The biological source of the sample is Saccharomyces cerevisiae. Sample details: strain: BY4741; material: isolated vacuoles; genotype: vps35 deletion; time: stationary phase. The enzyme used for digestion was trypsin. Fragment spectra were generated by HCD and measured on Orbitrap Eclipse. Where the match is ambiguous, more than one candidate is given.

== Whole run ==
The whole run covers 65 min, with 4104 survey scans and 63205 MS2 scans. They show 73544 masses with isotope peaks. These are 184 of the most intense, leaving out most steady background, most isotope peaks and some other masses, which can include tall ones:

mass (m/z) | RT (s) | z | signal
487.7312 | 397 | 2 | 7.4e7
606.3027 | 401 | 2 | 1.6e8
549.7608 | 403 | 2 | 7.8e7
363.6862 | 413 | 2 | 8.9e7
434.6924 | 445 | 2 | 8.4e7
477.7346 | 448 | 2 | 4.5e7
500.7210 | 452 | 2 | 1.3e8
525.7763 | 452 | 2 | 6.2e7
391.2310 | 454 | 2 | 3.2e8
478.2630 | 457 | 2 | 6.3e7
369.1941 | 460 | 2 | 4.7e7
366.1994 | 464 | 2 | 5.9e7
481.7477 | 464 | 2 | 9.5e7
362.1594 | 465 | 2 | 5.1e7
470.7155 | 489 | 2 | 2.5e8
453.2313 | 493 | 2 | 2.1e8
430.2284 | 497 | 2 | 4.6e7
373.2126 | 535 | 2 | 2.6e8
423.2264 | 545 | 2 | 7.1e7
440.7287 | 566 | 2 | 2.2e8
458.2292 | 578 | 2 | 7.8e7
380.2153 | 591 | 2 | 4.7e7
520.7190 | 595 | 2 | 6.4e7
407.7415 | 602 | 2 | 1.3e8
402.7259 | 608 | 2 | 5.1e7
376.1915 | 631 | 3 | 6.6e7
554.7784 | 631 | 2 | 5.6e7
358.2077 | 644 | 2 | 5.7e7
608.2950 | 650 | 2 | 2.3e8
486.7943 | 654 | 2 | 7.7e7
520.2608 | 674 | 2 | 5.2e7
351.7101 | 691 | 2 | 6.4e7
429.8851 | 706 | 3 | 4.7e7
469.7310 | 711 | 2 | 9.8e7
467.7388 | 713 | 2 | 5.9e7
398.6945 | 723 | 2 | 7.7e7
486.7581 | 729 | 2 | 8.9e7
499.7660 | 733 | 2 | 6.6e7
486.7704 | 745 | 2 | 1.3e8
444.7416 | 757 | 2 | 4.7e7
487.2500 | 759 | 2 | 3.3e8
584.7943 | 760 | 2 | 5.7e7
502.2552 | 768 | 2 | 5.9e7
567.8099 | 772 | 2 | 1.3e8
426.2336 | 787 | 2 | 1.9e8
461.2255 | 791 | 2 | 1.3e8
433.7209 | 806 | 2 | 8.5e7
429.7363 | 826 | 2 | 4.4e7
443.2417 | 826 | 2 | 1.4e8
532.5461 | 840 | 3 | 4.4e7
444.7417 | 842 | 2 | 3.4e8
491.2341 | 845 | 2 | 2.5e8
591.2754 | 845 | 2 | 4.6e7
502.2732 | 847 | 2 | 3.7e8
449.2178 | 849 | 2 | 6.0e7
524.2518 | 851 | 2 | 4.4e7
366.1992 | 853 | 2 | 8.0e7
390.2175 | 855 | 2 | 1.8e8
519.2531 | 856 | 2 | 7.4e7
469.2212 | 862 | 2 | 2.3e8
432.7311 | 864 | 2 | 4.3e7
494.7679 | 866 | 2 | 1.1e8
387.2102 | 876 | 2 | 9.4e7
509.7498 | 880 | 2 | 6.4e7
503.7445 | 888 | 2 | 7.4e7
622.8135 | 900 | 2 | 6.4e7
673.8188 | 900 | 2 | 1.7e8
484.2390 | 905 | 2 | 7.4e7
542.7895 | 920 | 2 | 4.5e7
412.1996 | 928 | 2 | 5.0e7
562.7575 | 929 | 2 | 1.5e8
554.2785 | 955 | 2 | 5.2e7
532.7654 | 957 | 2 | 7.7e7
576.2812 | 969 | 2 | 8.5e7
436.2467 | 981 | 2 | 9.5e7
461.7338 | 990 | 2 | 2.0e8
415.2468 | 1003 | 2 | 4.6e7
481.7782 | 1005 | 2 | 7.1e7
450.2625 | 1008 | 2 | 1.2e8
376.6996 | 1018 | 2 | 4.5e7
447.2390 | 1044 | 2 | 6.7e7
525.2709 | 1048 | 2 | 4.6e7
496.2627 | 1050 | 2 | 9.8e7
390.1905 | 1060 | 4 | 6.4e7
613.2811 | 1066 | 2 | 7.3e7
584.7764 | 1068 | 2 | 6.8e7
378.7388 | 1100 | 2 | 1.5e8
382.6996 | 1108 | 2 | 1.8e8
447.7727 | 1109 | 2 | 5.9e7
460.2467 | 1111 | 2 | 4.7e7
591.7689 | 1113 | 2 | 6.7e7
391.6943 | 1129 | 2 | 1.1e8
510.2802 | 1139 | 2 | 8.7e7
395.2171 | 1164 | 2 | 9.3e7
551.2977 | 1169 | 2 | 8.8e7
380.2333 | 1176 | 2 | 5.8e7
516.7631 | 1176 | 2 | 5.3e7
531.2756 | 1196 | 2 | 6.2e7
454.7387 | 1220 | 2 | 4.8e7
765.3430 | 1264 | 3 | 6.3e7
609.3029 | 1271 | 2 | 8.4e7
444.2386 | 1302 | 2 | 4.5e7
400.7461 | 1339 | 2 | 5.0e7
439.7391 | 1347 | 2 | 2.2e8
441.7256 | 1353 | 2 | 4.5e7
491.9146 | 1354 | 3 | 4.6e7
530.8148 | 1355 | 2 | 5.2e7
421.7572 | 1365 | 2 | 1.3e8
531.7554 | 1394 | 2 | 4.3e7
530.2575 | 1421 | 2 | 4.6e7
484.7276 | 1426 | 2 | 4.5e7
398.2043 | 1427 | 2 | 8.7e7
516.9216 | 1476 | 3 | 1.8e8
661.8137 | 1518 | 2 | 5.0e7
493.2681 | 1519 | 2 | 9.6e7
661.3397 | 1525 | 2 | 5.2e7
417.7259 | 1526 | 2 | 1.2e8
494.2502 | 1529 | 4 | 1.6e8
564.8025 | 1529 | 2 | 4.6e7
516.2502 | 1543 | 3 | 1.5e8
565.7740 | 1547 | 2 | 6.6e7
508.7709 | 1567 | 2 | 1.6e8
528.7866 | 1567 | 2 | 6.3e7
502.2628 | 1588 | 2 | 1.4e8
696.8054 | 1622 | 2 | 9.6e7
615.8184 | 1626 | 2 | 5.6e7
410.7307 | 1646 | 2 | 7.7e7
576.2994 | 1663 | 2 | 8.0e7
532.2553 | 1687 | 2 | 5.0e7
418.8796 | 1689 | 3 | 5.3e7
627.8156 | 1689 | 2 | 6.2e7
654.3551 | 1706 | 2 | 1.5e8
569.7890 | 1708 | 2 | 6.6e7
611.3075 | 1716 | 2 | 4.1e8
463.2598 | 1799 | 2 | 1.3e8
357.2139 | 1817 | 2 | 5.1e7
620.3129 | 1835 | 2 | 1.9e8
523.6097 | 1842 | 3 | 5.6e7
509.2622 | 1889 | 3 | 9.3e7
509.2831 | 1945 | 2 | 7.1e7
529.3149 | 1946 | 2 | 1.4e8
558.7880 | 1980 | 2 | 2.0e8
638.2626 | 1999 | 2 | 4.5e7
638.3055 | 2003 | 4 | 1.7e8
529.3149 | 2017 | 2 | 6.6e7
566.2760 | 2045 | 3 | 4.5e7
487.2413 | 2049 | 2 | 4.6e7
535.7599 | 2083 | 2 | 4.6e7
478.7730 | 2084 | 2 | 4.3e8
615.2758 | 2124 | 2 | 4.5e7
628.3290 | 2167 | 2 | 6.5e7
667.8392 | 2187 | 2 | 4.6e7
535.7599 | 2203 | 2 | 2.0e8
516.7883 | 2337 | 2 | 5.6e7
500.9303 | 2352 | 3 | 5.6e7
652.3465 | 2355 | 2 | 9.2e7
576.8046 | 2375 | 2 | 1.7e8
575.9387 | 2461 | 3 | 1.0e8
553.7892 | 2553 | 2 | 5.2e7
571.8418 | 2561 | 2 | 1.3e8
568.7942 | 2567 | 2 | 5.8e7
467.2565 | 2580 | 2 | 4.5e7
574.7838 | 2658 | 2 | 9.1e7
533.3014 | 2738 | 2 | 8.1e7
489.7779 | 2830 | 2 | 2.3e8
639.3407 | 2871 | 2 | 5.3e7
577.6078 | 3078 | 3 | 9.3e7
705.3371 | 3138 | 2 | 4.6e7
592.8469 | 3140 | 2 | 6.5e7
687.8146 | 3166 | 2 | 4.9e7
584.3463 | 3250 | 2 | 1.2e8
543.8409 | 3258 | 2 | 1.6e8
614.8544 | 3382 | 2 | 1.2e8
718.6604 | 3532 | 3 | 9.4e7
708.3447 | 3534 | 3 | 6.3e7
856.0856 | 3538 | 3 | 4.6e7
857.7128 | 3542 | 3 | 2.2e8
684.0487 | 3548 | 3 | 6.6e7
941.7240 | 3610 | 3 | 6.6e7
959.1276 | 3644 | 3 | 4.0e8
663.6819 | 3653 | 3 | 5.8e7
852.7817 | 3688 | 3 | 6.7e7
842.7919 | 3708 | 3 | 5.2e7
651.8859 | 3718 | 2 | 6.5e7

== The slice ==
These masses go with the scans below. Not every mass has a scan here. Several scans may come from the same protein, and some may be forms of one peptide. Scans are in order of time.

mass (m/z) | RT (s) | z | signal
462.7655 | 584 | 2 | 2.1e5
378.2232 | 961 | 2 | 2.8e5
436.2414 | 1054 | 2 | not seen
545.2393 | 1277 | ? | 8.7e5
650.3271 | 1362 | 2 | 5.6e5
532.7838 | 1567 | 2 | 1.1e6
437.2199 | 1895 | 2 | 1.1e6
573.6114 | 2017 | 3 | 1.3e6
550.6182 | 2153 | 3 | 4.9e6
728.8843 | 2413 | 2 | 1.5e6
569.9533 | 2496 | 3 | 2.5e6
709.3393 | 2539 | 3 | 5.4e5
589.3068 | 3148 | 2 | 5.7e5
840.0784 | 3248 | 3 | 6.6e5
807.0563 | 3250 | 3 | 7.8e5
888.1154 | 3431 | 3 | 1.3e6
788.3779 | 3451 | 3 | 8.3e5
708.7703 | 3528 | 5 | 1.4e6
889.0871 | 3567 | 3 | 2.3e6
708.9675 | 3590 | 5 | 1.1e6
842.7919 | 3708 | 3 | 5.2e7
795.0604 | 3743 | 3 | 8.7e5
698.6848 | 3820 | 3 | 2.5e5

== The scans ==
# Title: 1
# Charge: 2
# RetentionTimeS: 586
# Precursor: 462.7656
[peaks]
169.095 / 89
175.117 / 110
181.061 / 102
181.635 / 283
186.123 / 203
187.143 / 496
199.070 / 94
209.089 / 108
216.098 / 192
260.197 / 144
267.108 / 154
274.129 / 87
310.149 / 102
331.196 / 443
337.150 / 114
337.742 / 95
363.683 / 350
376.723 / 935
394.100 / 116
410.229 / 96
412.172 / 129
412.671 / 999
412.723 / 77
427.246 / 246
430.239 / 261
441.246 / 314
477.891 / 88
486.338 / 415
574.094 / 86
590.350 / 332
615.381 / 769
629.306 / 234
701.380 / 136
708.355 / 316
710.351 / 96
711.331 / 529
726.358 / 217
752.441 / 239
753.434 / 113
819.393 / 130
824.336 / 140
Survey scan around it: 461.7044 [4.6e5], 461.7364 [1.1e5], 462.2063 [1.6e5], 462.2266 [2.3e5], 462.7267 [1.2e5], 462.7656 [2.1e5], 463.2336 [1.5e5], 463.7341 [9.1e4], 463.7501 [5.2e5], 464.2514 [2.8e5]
Potential peptides:
1. ATHELVVR 99%
Ion assignments: y1 (175.117); b3 (310.149); y6++ (376.723); y7++ (427.246); y4 (486.338); y5 (615.381); y6 (752.441)

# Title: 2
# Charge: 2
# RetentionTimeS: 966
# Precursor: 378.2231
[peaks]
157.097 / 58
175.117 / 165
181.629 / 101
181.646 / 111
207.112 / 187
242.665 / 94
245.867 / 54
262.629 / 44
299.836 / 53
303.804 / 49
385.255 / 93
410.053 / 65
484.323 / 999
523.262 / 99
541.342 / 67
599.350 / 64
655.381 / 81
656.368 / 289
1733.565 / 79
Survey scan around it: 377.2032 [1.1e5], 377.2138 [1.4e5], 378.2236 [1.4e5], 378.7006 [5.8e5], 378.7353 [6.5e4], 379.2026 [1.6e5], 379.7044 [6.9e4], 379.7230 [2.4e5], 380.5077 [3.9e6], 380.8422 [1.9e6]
Potential peptides:
1. VGDPVLR 98%
Ion assignments: b2 (157.097); y1 (175.117); y4++ (242.665); y4 (484.323); y5 (599.350); y6 (656.368)

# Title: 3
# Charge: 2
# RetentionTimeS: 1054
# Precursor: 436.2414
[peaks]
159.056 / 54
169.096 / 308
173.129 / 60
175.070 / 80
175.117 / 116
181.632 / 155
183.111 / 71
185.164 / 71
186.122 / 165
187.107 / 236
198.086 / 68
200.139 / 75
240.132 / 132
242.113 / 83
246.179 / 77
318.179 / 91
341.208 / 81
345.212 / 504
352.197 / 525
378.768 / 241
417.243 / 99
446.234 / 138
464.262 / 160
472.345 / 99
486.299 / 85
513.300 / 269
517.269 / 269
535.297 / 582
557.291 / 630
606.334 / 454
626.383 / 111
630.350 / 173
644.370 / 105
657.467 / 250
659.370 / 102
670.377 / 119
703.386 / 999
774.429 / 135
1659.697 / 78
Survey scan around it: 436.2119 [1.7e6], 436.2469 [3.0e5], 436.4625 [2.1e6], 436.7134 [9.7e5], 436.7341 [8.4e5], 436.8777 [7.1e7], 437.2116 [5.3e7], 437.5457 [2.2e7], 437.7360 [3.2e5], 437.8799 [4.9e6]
Potential peptides:
1. PAPAAAFAR 99%
Ion assignments: b2 (169.096); y1 (175.117); int(APA) (240.132); y7++ (352.197); y4 (464.262); y5 (535.297); y6 (606.334); y7 (703.386); y8 (774.429)

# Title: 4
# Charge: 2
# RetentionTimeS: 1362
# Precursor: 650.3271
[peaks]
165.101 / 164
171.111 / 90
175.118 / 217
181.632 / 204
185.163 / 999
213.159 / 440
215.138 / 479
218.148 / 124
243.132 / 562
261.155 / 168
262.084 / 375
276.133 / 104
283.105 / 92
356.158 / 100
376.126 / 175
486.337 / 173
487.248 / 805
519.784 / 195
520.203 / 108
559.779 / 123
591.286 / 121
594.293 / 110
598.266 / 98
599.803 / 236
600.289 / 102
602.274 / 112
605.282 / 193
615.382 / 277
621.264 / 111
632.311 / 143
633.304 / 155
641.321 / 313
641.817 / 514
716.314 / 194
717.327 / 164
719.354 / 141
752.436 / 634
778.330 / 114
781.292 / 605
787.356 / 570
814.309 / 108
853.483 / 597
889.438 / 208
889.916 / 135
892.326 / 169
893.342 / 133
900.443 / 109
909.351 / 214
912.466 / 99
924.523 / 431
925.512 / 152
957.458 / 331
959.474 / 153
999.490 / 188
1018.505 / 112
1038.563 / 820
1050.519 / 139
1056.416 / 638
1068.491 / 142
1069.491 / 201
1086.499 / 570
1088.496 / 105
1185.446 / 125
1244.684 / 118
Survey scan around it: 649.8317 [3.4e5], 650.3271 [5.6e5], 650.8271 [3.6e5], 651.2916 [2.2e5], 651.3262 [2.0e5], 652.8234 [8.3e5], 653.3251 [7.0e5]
Compared with scan 1, the neutral mass is about 375.12 Da heavier. Shared peaks include scan 1's y1, y4, y5 and y6.
Potential peptides:
1. TC(+57.02)NATHELVVR 99%
Ion assignments: y1 (175.118); b2 (262.084); b3 (376.126); y4 (486.337); y9++ (519.784); y10-NH3++ (591.286); y10++ (599.803); y5 (615.382); precursor-H2O++ (641.321); y6 (752.436); b7 (814.309); y7 (853.483); y8 (924.523); y9 (1038.563)

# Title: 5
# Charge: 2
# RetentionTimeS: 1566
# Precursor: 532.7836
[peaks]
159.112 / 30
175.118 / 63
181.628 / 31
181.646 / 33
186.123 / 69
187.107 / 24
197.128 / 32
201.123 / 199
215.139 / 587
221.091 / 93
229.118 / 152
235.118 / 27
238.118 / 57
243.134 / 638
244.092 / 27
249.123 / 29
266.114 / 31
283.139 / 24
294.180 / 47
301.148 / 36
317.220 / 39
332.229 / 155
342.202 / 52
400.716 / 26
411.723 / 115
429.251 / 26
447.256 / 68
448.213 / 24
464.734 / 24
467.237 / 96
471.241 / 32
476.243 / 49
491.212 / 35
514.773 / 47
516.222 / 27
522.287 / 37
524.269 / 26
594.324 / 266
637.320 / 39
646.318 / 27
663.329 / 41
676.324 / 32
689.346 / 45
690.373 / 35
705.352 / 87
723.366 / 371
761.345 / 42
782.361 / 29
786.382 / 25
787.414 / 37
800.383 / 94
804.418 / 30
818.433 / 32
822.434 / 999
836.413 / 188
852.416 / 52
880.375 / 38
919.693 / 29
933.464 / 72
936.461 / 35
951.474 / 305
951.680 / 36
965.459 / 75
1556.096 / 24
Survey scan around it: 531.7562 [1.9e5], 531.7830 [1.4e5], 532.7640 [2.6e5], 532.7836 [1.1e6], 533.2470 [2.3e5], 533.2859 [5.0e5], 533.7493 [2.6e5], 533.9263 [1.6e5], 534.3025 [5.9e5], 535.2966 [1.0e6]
Potential peptides:
1. LEVEFDGKK 99%
Ion assignments: int(GK) (186.123); int(EV-CO) (201.123); a2 (215.139); int(EV) (229.118); b2 (243.134); int(DGK) (301.148); y3 (332.229); b3 (342.202); y7++ (411.723); y4 (447.256); y8-H2O++ (467.237); b4 (471.241); y8++ (476.243); int(VEFD) (491.212); precursor-NH3++ (524.269); y5 (594.324); y6-H2O (705.352); y6 (723.366); y7-H2O (804.418); y7 (822.434); y8-H2O (933.464); y8 (951.474)

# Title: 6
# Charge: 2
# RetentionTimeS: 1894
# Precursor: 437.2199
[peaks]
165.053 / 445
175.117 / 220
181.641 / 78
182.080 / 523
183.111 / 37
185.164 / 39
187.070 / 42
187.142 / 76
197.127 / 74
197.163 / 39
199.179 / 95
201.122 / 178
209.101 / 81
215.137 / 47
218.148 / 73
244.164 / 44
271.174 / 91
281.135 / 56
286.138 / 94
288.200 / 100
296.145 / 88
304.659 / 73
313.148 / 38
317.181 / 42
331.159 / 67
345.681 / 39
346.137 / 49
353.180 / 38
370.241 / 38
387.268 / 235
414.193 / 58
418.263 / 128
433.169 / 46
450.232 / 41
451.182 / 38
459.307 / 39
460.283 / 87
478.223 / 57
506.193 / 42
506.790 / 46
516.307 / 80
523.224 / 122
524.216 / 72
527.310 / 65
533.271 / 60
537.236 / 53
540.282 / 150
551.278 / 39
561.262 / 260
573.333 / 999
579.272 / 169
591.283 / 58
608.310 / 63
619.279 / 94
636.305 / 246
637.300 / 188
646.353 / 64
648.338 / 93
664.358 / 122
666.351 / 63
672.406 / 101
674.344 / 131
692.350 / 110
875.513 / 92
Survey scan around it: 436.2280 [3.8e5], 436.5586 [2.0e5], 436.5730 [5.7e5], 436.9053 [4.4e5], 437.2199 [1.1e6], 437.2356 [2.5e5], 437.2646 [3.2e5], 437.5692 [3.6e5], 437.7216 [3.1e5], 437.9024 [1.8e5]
Potential peptides:
1. KSDFTLY 90%
Ion assignments: y1 (182.080); b5-H2O++ (281.135); b3-H2O (313.148); b3 (331.159); a4 (450.232); b4 (478.223); a5 (551.278); b5-H2O (561.262); b5 (579.272); a6 (664.358); b6-H2O (674.344); b6 (692.350)

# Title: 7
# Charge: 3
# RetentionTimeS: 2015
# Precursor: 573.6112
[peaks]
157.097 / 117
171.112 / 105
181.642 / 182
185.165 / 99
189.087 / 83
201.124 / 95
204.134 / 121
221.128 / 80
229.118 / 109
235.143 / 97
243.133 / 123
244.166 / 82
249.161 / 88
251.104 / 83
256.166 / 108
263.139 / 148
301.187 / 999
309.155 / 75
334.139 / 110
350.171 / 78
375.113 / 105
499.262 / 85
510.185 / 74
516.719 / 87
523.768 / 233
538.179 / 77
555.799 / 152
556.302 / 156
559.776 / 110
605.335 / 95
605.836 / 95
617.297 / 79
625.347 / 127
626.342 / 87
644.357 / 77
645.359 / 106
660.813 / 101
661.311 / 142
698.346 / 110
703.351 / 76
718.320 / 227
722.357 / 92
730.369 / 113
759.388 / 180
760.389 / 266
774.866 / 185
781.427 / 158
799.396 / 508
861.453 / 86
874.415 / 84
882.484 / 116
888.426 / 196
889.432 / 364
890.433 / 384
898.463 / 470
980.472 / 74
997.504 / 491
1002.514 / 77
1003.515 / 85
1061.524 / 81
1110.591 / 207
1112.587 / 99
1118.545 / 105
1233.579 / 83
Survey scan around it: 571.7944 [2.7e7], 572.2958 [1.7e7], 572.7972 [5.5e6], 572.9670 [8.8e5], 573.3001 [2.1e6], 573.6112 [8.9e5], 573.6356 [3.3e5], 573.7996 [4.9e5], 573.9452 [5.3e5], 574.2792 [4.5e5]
Potential peptides:
1. GLIDSDGYVTDEHGIK 99%
Ion assignments: b2 (171.112); int(DSDG) (375.113); y10++ (559.776); y11++ (617.297); y12++ (660.813); y12++ 13C (661.311); y6 (698.346); y13++ (718.320); y14++ (774.866); y7 (799.396); y8 (898.463); y9 (1061.524); y10 (1118.545); y11 (1233.579)

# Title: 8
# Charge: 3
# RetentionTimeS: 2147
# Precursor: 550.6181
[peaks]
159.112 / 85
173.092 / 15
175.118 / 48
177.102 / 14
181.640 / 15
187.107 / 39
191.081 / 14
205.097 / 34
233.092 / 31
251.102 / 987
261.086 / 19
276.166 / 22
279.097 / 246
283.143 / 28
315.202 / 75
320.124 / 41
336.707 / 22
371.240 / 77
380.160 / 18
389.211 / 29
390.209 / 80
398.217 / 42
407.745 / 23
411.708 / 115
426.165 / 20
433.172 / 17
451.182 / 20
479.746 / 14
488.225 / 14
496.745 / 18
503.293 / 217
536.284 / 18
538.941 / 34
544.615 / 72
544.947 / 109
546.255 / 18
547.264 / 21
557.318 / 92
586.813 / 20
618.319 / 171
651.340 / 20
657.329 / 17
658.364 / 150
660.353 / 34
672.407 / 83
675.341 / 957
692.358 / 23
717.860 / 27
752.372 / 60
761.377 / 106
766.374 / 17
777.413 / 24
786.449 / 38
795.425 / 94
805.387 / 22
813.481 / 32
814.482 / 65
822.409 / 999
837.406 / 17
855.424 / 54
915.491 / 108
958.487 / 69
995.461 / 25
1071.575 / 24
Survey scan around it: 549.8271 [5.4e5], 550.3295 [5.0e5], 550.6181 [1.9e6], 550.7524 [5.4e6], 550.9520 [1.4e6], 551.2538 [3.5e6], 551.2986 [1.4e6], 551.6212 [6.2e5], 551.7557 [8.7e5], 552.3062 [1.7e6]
Potential peptides:
1. KSDFTLYHTWPVR 99%
Ion assignments: y1 (175.118); y3 (371.240); y6-H2O++ (389.211); y6++ (398.217); int(SDFT) (451.182); y7++ (479.746); b8-NH3++ (488.225); b8++ (496.745); y8++ (536.284); precursor-H2O+++ (544.615); precursor-NH3+++ (544.947); b9++ (547.264); y4 (557.318); y9++ (586.813); y10-H2O++ (651.340); y5 (658.364); y10++ (660.353); b6-NH3 (675.341); b6 (692.358); y11++ (717.860); y12-H2O++ (752.372); y12++ (761.377); y6-H2O (777.413); y6 (795.425); b7-H2O (837.406); b7 (855.424); y7 (958.487); y8 (1071.575)
Probably co-isolated: DYFGDLNTR (2+), giving y2 (276.166); b2 (279.097); y3 (390.209); b3 (426.165); y4 (503.293); y5 (618.319); y7 (822.409)

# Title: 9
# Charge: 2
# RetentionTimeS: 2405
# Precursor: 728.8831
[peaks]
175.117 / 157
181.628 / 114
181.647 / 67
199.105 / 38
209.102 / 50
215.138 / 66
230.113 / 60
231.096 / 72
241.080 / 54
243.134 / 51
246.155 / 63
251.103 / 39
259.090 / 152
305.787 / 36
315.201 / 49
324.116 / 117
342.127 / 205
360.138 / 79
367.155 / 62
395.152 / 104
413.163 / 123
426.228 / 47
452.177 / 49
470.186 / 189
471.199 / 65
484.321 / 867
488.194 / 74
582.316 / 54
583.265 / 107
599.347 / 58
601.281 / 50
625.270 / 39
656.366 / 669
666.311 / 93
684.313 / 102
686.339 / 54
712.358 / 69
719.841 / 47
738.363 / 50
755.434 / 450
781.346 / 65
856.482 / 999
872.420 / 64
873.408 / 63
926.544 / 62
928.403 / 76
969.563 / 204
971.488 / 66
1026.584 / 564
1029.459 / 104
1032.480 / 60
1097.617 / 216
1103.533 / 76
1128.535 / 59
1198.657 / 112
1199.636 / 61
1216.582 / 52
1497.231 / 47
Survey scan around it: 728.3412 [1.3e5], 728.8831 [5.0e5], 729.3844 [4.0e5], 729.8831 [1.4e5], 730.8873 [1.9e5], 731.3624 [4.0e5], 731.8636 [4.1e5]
Against scan 2, the neutral mass is about 701.32 Da heavier. Recurring here: that scan's y1, y4, y5 and y6.
Potential peptides:
1. EETAGLTVGDPVLR 99%
Ion assignments: y1 (175.117); int(LT) (215.138); int(TAG) (230.113); a2 (231.096); b2-H2O (241.080); b2 (259.090); b3-H2O (342.127); b3 (360.138); b4-H2O (413.163); b5-H2O (470.186); y4 (484.321); b5 (488.194); y5-NH3 (582.316); b6-H2O (583.265); y5 (599.347); b6 (601.281); y6 (656.366); b7-H2O (684.313); y7 (755.434); y8 (856.482); y9 (969.563); y10 (1026.584); y11 (1097.617); y12 (1198.657)

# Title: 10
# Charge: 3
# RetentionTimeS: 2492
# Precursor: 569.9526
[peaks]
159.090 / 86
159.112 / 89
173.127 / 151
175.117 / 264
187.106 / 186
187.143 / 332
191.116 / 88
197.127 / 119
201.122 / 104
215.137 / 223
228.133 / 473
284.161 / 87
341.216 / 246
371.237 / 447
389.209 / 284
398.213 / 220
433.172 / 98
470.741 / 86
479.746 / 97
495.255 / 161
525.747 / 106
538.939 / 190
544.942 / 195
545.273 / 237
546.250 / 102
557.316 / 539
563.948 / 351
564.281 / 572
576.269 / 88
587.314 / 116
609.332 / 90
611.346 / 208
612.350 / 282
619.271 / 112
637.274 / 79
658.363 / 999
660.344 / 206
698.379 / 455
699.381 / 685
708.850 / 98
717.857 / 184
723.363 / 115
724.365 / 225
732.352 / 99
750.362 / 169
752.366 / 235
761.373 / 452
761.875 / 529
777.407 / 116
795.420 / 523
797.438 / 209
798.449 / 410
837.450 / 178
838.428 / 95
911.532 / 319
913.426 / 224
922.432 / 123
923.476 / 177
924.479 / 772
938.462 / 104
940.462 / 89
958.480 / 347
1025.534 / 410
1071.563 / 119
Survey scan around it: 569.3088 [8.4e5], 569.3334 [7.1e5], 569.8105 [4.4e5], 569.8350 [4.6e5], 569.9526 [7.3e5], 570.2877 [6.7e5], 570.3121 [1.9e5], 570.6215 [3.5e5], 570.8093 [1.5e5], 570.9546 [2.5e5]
Compared with scan 8, the neutral mass is about 58.00 Da heavier. Recurring here: scan 8's y6, y6++, y7, y7++, y8, y10++, y11++ and y12++. Moved by the same mass, divided by the ion's charge: that scan's b6 to 750.362, b7 to 913.426, b8++ to 525.747, b9++ to 576.269.
Potential peptides:
1. K(+58.01)SDFTLYHTWPVR 75%
Ion assignments: imm(W) (159.090); a1 (159.112); y1 (175.117); int(TL-CO) (187.143); int(PV) (197.127); int(TL) (215.137); y3 (371.237); y6-H2O++ (389.209); y6++ (398.213); y7-H2O++ (470.741); y7++ (479.746); b8++ (525.747); y4 (557.316); precursor-H2O+++ (563.948); precursor-NH3+++ (564.281); b9++ (576.269); b5-H2O (619.271); b5 (637.274); y5 (658.363); y10++ (660.344); y11-H2O++ (708.850); y11++ (717.857); b6-H2O (732.352); b6 (750.362); y12-H2O++ (752.366); y12++ (761.373); y12++ 13C (761.875); y6-H2O (777.407); y6 (795.420); b7 (913.426); y7-H2O (940.462); y7 (958.480); y8 (1071.563)

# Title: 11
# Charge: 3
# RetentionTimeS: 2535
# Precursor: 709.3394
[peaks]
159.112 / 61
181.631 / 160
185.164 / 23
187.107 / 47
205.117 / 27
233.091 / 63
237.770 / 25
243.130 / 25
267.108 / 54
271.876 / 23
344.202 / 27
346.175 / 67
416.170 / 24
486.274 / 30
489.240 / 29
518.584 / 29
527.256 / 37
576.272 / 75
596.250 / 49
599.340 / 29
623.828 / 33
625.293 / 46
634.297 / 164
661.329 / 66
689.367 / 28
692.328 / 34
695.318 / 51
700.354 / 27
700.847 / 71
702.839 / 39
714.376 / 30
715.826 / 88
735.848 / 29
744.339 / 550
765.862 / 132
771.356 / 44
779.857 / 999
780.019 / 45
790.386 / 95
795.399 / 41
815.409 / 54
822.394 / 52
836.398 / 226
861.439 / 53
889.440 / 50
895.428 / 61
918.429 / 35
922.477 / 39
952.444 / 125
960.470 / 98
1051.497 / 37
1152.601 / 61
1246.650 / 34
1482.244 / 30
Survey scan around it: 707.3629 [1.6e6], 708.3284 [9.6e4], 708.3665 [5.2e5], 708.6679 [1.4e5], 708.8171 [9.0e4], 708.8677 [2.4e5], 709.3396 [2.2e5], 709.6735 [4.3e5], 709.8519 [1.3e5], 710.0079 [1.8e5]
Potential peptides:
1. RISLEDHAESEYGAIYSVS 99%
Ion assignments: y2-H2O (187.107); y2 (205.117); int(LE) (243.130); b11-H2O++ (625.293); b11++ (634.297); b6 (714.376); b12++ (715.826); b13++ (744.339); b14++ (779.857); b15++ (836.398); b8 (922.477); b17-H2O++ (952.444)

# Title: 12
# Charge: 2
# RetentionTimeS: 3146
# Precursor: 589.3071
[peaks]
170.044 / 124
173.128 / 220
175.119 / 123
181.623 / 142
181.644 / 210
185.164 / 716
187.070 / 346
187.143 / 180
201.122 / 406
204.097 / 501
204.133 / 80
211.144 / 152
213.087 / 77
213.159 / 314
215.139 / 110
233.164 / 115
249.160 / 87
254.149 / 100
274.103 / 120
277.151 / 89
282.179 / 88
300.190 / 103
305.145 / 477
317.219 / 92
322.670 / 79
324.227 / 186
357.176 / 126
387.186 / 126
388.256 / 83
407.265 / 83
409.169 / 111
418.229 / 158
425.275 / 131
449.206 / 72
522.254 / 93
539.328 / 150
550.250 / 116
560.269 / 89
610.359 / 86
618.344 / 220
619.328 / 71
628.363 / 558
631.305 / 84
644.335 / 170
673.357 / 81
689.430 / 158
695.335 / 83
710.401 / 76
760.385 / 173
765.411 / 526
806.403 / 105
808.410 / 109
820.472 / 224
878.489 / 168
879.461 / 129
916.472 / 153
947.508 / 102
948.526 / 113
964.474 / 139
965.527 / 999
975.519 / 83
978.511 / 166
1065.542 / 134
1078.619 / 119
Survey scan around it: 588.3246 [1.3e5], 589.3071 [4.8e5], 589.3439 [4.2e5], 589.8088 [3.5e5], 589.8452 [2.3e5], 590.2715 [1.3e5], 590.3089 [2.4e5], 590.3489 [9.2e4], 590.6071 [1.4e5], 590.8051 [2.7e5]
Potential peptides:
1. LSADYPLLTGQ 99%
Ion assignments: a2 (173.128); y2-NH3 (187.070); b2 (201.122); y2 (204.097); b3-H2O (254.149); int(SAD) (274.103); y3 (305.145); int(PLL) (324.227); b4 (387.186); y4 (418.229); int(PLLT) (425.275); a5 (522.254); b5 (550.250); y6-H2O (610.359); y6 (628.363); b7 (760.385)

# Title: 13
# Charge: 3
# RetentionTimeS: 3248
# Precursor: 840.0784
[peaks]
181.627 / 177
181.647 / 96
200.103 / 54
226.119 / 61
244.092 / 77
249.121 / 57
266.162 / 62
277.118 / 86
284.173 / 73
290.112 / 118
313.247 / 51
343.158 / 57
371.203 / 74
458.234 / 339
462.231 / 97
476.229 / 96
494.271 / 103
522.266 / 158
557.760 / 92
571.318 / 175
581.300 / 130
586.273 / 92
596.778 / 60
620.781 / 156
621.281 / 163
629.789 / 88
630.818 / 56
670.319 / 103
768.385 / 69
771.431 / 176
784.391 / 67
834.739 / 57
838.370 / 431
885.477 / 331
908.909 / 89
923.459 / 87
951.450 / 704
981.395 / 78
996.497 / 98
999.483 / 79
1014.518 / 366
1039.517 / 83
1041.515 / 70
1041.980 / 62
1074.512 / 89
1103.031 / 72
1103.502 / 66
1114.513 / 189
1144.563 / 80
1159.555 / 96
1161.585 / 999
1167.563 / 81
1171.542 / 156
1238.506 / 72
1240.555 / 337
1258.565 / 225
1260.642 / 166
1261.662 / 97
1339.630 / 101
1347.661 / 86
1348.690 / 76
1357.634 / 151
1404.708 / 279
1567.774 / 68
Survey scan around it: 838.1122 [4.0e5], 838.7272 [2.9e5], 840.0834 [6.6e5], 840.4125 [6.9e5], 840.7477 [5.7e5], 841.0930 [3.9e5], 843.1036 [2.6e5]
Potential peptides:
1. VGDHISGGDIYGSVFENSLISSHK 99%
Ion assignments: int(EN) (244.092); int(FE-CO) (249.121); y2-H2O (266.162); int(FE) (277.118); y2 (284.173); int(GGDI) (343.158); y3 (371.203); y4 (458.234); b10++ (476.229); a5 (494.271); b5 (522.266); b11++ (557.760); y5 (571.318); y10++ (581.300); b12++ (586.273); b13-H2O++ (620.781); b13-H2O++ 13C (621.281); b13++ (629.789); b14-H2O++ (670.319); y7 (771.431); y14++ (784.391); b9 (838.370); y8 (885.477); b18-H2O++ (908.909); a10 (923.459); b10 (951.450); y9 (1014.518); b21++ (1074.512); b11 (1114.513); y10-NH3 (1144.563); y10 (1161.585); b12 (1171.542); b13-H2O (1240.555); b13 (1258.565); b14-H2O (1339.630); b14 (1357.634); y13 (1404.708); y14 (1567.774)

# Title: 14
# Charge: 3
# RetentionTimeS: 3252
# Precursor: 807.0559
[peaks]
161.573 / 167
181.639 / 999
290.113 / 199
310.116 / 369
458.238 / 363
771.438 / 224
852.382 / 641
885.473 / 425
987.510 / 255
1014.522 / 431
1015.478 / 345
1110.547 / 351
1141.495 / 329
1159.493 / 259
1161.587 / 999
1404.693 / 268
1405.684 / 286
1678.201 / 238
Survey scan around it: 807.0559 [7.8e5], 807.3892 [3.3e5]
Relative to scan 13, this peptide measures about 99.07 Da lighter. Shared peaks include scan 13's y4, y7, y8, y9, y10 and y13. Moved by the same mass: scan 13's b10 to 852.382 (b9 here), b13 to 1159.493 (b12 here).
Potential peptides:
1. GDHISGGDIYGSVFENSLISSHK 90%
Ion assignments: b3 (310.116); y4 (458.238); y7 (771.438); b9 (852.382); y8 (885.473); y9 (1014.522); b12-H2O (1141.495); b12 (1159.493); y10 (1161.587); y13 (1404.693); y13 13C (1405.684)

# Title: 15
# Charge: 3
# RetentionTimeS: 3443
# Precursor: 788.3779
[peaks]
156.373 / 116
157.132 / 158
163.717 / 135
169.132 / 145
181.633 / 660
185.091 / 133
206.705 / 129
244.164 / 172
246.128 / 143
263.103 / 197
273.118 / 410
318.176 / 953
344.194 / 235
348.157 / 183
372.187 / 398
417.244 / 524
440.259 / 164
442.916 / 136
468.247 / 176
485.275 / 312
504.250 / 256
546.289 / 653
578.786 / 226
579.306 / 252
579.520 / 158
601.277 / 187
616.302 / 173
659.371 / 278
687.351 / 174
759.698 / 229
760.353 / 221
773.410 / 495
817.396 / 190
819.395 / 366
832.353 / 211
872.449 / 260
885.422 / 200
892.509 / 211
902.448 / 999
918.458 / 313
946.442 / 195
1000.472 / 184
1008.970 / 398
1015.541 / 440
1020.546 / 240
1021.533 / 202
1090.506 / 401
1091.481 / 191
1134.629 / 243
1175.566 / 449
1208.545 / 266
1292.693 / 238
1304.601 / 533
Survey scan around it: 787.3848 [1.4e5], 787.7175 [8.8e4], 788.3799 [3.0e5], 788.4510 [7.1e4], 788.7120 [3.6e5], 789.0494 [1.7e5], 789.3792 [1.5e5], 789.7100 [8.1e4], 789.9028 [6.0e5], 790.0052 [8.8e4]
Potential peptides:
1. GTNVLMADGSIEC(+57.02)IENIEVGNK 99%
Ion assignments: b3 (273.118); y3 (318.176); a4 (344.194); b4 (372.187); y4 (417.244); b5-NH3 (468.247); b5 (485.275); y5 (546.289); b6 (616.302); y6 (659.371); b7 (687.351); y7 (773.410); y8-NH3 (885.422); y8 (902.448); b10 (946.442); y9 (1015.541); y10 (1175.566); y11 (1304.601)

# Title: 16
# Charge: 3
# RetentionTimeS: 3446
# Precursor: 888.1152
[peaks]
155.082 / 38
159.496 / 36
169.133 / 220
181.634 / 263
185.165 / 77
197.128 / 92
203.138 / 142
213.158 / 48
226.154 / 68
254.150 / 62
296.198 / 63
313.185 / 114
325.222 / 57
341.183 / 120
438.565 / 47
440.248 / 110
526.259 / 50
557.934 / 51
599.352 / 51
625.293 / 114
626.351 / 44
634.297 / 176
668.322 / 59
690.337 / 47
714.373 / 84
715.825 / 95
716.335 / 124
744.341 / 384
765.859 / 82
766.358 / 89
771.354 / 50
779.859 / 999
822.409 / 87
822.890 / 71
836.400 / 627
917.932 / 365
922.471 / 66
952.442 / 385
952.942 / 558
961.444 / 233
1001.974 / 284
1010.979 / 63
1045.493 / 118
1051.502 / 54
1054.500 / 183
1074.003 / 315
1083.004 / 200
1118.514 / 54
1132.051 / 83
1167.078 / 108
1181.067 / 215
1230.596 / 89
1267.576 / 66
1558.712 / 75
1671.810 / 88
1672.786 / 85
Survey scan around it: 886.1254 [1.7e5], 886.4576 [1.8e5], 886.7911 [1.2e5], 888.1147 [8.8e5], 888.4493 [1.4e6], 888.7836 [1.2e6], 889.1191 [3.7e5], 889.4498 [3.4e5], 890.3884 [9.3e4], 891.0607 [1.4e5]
Compared with scan 11, this peptide measures about 536.33 Da heavier. The peaks in common include that scan's b6, b8, b11++, b12++, b13++, b14++ and b15++.
Potential peptides:
1. RISLEDHAESEYGAIYSVSGPVVIA 99%
Ion assignments: int(GP) (155.082); int(PV-CO) (169.133); int(VI-CO) (185.165); int(PV) (197.128); y2 (203.138); int(VI) (213.158); int(GPV) (254.150); int(PVV) (296.198); int(VSGP) (341.183); b9++ (526.259); b5 (599.352); b11-H2O++ (625.293); b11++ (634.297); b6 (714.373); b12++ (715.825); b13++ (744.341); b14-NH3++ (771.354); b14++ (779.859); b15++ (836.400); b16++ (917.932); b8 (922.471); b17-H2O++ (952.442); b17-NH3++ (952.942); b17++ (961.444); b18-H2O++ (1001.974); b18++ (1010.979); b19-H2O++ (1045.493); b9 (1051.502); b19++ (1054.500); b20-H2O++ (1074.003); b20++ (1083.004); b22++ (1181.067); b23++ (1230.596); b11 (1267.576); b14 (1558.712); b15 (1671.810)

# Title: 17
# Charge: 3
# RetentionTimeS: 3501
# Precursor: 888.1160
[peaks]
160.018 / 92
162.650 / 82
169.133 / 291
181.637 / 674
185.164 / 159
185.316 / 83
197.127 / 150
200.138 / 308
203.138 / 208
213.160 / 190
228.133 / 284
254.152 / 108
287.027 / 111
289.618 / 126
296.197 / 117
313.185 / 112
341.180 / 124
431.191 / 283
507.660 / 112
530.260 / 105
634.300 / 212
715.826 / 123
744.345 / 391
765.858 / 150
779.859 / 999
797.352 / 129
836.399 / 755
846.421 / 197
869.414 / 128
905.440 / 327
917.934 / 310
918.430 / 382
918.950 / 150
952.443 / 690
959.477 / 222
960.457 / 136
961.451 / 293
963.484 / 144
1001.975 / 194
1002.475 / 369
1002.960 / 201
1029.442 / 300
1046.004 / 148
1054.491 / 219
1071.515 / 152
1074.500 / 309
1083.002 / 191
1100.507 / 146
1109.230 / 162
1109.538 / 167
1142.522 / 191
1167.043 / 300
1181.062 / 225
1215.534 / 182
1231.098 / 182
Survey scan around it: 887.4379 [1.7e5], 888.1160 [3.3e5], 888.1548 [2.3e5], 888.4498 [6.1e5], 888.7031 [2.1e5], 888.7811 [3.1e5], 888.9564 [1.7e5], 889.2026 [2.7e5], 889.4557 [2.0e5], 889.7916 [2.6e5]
Same precursor as scan 16. Recurring here: that scan's b14++, b15++, b16++, b17++, b19++, b20++, b22++ and y2.
Potential peptides:
1. RISLEDHAESEYGAIYSVSGPVVIA 90%
Ion assignments: int(PV-CO) (169.133); int(VI-CO) (185.164); int(PV) (197.127); y2 (203.138); int(VI) (213.160); int(PVV) (296.197); int(VSGP) (341.180); b11++ (634.300); b12++ (715.826); b13++ (744.345); b14++ (779.859); b15++ (836.399); b8-NH3 (905.440); b16++ (917.934); b16++ 13C (918.430); b17-H2O++ (952.443); b17++ (961.451); b18-H2O++ (1001.975); b18-NH3++ (1002.475); b19-NH3++ (1046.004); b19++ (1054.491); b20-NH3++ (1074.500); b20++ (1083.002); b22++ (1181.062)

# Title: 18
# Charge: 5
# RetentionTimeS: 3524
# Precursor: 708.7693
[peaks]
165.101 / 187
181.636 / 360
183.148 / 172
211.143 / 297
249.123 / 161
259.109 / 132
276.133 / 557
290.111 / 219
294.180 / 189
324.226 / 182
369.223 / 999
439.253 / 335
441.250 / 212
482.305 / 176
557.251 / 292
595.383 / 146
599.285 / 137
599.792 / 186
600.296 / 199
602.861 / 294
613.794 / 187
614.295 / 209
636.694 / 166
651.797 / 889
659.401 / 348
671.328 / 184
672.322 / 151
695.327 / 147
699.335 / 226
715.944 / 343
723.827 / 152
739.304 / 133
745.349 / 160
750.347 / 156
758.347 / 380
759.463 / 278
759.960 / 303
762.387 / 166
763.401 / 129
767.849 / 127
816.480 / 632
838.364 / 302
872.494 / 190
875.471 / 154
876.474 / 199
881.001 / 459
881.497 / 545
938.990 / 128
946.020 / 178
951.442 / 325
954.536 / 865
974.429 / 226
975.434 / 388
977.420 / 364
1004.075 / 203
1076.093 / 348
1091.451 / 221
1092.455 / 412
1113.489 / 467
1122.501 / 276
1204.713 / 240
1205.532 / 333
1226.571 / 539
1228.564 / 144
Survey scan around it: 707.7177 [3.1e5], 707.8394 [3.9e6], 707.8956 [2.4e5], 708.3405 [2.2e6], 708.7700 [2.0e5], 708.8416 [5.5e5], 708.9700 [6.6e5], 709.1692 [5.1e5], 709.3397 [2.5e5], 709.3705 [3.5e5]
Potential peptides:
1. FQVGDHISGGDIYGSVFENSLISSHK(+57.02)ILLPPR 65%
Ion assignments: int(LP-CO) (183.148); int(LP) (211.143); b2-NH3 (259.109); b2 (276.133); int(LLP) (324.226); y3 (369.223); y4 (482.305); b11++ (557.251); y5 (595.383); y10++ (602.861); b12++ (613.794); b12++ 13C (614.295); y16+++ (636.694); y11++ (659.401); b13++ (695.327); y12++ (715.944); b14++ (723.827); b15-H2O++ (758.347); y13++ (759.463); y13++ 13C (759.960); y14++ (816.480); y15-NH3++ (872.494); y15++ (881.001); y15++ 13C (881.497); y16-NH3++ (946.020); y16++ (954.536); y17++ (1004.075); y19++ (1076.093); b11 (1113.489); y10 (1204.713); b12 (1226.571)

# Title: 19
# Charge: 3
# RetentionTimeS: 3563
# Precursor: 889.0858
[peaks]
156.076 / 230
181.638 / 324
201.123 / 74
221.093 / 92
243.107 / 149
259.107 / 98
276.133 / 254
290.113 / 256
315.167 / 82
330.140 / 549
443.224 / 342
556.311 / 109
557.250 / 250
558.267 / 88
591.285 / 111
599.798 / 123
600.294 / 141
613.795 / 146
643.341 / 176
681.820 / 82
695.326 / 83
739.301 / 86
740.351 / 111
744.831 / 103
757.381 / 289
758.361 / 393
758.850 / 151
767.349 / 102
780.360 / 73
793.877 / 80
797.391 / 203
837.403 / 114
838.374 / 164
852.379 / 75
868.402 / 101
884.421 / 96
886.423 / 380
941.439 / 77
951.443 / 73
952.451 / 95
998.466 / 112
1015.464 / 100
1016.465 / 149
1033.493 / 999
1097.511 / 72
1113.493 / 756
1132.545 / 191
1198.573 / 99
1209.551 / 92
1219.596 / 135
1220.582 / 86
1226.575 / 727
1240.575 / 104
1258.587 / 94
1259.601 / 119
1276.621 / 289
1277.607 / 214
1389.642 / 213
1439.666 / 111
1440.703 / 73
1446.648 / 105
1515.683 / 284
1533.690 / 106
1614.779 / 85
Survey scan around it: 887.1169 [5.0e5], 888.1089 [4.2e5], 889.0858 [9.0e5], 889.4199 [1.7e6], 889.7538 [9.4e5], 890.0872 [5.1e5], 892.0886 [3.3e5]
Potential peptides:
1. FQVGDHISGGDIYGSVFENSLISSH 99%
Ion assignments: y1 (156.076); int(IS) (201.123); int(YG) (221.093); y2 (243.107); b2-NH3 (259.107); b2 (276.133); int(NSL) (315.167); y3 (330.140); y4 (443.224); y5 (556.311); b11++ (557.250); y10-NH3++ (558.267); b12++ (613.795); y6 (643.341); b13++ (695.326); y7-NH3 (740.351); y7 (757.381); b15++ (767.349); b7-NH3 (780.360); b7 (797.391); b8 (884.421); y8 (886.423); b9 (941.439); b10 (998.466); y9-NH3 (1016.465); y9 (1033.493); b11 (1113.493); b12-NH3 (1209.551); y11 (1219.596); b12 (1226.575); y24++ (1259.601); y12 (1276.621); b13 (1389.642); y13 (1439.666); b14 (1446.648); b15-H2O (1515.683); b15 (1533.690)

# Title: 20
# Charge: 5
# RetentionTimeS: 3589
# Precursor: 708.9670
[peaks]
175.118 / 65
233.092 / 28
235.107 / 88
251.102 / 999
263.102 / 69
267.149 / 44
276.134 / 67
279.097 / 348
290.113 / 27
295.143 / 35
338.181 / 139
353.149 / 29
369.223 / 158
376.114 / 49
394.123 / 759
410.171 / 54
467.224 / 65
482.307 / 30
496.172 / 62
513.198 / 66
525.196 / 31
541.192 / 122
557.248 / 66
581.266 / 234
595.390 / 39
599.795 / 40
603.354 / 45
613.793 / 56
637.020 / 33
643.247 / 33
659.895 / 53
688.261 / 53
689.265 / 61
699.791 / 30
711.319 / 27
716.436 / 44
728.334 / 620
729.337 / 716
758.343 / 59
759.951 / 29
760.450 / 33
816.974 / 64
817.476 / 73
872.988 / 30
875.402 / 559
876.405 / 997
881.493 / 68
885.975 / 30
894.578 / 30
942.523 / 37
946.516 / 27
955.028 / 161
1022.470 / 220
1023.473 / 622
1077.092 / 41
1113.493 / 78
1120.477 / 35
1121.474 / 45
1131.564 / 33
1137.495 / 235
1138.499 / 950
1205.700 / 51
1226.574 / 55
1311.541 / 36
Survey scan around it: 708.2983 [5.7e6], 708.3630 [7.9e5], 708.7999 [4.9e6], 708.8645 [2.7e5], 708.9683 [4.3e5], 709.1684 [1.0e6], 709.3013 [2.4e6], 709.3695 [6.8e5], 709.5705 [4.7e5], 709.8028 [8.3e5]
Potential peptides:
1. FQVGDHISGGDIYGSVFENSLISSHK(+58.01)ILLPPR 40%
Ion assignments: y1 (175.118); b2 (276.134); y3 (369.223); y4 (482.307); b11++ (557.248); y5 (595.390); y10++ (603.354); b12++ (613.793); y16+++ (637.020); y11++ (659.895); y12++ (716.436); b15-H2O++ (758.343); y13++ (759.951); y13++ 13C (760.450); y14++ (816.974); y14++ 13C (817.476); y15-NH3++ (872.988); y15++ (881.493); y7 (894.578); y16-NH3++ (946.516); y16++ (955.028); b11 (1113.493); y10 (1205.700); b12 (1226.574)

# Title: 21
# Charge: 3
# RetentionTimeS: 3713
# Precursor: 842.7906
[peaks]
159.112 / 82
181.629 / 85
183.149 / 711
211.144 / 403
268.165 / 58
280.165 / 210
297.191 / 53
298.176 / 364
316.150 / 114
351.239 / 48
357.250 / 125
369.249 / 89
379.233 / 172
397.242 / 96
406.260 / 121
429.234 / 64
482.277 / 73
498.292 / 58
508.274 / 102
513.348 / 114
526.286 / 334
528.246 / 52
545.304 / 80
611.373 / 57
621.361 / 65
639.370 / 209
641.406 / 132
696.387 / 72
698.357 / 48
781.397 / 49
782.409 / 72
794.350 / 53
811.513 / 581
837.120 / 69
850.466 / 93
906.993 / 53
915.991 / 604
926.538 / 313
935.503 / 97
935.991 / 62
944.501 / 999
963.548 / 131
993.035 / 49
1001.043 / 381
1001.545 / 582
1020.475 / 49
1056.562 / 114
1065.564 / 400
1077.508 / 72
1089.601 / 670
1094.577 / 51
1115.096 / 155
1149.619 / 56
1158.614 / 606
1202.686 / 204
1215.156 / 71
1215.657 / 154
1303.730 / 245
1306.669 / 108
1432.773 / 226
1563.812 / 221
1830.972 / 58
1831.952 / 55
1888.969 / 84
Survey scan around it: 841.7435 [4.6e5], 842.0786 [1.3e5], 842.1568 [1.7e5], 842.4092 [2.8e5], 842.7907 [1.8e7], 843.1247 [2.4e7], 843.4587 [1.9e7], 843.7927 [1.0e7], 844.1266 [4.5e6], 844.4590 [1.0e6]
Potential peptides:
1. PLSVELGPGLMETIYDGIQRPLK 99%
Ion assignments: a2 (183.149); b2 (211.144); int(LGP) (268.165); b3-H2O (280.165); b3 (298.176); int(SVE) (316.150); y3 (357.250); a4 (369.249); b4-H2O (379.233); b4 (397.242); y7++ (406.260); int(LSVE) (429.234); a5 (498.292); b5-H2O (508.274); y4 (513.348); b5 (526.286); int(PGLME) (528.246); y9++ (545.304); a6 (611.373); b6-H2O (621.361); b6 (639.370); y5 (641.406); b7 (696.387); y13++ (782.409); y7 (811.513); precursor-NH3+++ (837.120); b9 (850.466); y16-H2O++ (906.993); y16++ (915.991); y8 (926.538); y17-H2O++ (935.503); y17-NH3++ (935.991); y17++ (944.501); b10 (963.548); y18++ (1001.043); y18++ 13C (1001.545); y19-H2O++ (1056.562); y19++ (1065.564); y9 (1089.601); y20++ (1115.096); y21-H2O++ (1149.619); y21++ (1158.614); y10 (1202.686); y22++ (1215.156); y22++ 13C (1215.657); y11 (1303.730); b13-H2O (1306.669); y12 (1432.773); y13 (1563.812); y16 (1830.972)

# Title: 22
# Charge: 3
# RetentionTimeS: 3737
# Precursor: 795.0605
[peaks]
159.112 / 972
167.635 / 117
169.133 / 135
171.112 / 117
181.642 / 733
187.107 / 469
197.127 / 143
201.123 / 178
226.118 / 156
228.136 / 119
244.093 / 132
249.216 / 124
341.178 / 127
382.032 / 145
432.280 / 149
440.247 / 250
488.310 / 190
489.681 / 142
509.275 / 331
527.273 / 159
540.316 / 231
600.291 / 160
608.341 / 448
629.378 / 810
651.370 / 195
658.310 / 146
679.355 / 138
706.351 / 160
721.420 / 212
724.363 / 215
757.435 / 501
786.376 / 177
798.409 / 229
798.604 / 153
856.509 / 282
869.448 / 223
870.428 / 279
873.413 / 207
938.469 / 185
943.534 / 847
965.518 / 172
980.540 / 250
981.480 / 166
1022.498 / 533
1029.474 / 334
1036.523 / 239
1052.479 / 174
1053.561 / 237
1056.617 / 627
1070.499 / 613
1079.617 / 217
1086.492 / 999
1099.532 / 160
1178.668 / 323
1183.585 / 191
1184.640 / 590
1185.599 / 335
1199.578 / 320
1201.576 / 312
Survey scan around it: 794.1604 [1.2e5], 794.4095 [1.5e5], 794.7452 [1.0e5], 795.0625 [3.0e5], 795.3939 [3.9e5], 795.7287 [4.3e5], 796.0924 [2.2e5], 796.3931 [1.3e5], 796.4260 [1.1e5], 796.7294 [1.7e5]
Potential peptides:
1. SVSGPVVIAENMIGC(+57.02)AM(+15.99)YELVK 90%
Ion assignments: a2 (159.112); b2 (187.107); y4 (488.310); b6-H2O (509.275); b6 (527.273); y10++ (600.291); b7-H2O (608.341); y5 (651.370); b8-H2O (721.420); y6 (798.409); y7 (869.448); y9-CH4SO (1022.498); y8 (1029.474); b11-NH3 (1036.523); b11 (1053.561); y9 (1086.492); y10 (1199.578)

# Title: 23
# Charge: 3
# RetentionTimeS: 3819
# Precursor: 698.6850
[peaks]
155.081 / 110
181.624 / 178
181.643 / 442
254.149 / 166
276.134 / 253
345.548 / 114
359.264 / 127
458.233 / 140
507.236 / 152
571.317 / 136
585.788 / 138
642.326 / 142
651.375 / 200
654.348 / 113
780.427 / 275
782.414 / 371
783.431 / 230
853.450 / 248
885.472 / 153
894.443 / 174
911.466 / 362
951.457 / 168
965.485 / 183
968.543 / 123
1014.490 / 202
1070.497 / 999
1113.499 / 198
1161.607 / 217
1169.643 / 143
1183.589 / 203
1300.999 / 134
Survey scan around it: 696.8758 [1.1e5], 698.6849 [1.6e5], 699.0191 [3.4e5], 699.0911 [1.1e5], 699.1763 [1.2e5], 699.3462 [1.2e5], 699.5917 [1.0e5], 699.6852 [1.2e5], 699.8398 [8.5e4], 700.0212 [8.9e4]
Potential peptides:
1. GPVVIAENMIGC(+57.02)AMYELVK 99%
Ion assignments: b2 (155.081); b3 (254.149); y3 (359.264); y8++ (507.236); y5 (651.375); b8 (780.427); y6 (782.414); y7 (853.450); b9-NH3 (894.443); b9 (911.466); y9 (1070.497); y10 (1183.589)

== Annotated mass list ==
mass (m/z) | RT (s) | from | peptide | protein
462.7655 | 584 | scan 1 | ATHELVVR | VMA1
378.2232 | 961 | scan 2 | VGDPVLR | VMA1
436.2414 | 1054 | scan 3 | PAPAAAFAR | VMA1
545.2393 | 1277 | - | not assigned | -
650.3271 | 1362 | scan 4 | TC(+57.02)NATHELVVR | VMA1
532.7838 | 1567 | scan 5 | LEVEFDGKK | VMA1
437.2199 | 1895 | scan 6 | KSDFTLY | VMA1
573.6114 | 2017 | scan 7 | GLIDSDGYVTDEHGIK | VMA1
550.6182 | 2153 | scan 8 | KSDFTLYHTWPVR | VMA1
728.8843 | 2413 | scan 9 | EETAGLTVGDPVLR | VMA1
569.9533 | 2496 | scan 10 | K(+58.01)SDFTLYHTWPVR (uncertain) | VMA1, if the peptide is right
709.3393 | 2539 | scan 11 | RISLEDHAESEYGAIYSVS | VMA1
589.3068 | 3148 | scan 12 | LSADYPLLTGQ | VMA1
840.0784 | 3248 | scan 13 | VGDHISGGDIYGSVFENSLISSHK | VMA1
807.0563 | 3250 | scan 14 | GDHISGGDIYGSVFENSLISSHK | VMA1
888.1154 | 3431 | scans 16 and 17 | RISLEDHAESEYGAIYSVSGPVVIA | VMA1
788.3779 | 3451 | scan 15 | GTNVLMADGSIEC(+57.02)IENIEVGNK | VMA1
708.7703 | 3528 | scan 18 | FQVGDHISGGDIYGSVFENSLISSHK(+57.02)ILLPPR (uncertain) | VMA1, if the peptide is right
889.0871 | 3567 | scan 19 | FQVGDHISGGDIYGSVFENSLISSH | VMA1
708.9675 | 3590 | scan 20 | FQVGDHISGGDIYGSVFENSLISSHK(+58.01)ILLPPR (only a guess) | VMA1, if the peptide is right
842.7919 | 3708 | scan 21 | PLSVELGPGLMETIYDGIQRPLK | VMA1
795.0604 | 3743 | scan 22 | SVSGPVVIAENMIGC(+57.02)AM(+15.99)YELVK | VMA1
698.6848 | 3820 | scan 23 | GPVVIAENMIGC(+57.02)AMYELVK | VMA1

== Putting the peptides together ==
- Scans 1, 2, 3, 4, 5, 6, 7, 8, 9, 11, 12, 13, 14, 15, 16, 17, 19, 21, 22 and 23: 19 peptides of V-type proton ATPase catalytic subunit A (VMA1, P17255). These scans cover residues 14-51, 75-88, 92-114, 147-172, 199-219, 228-238, 288-309, 357-367, 604-619 and 689-697 of its 1071 residues. Scans 10, 18 and 20 may belong here too.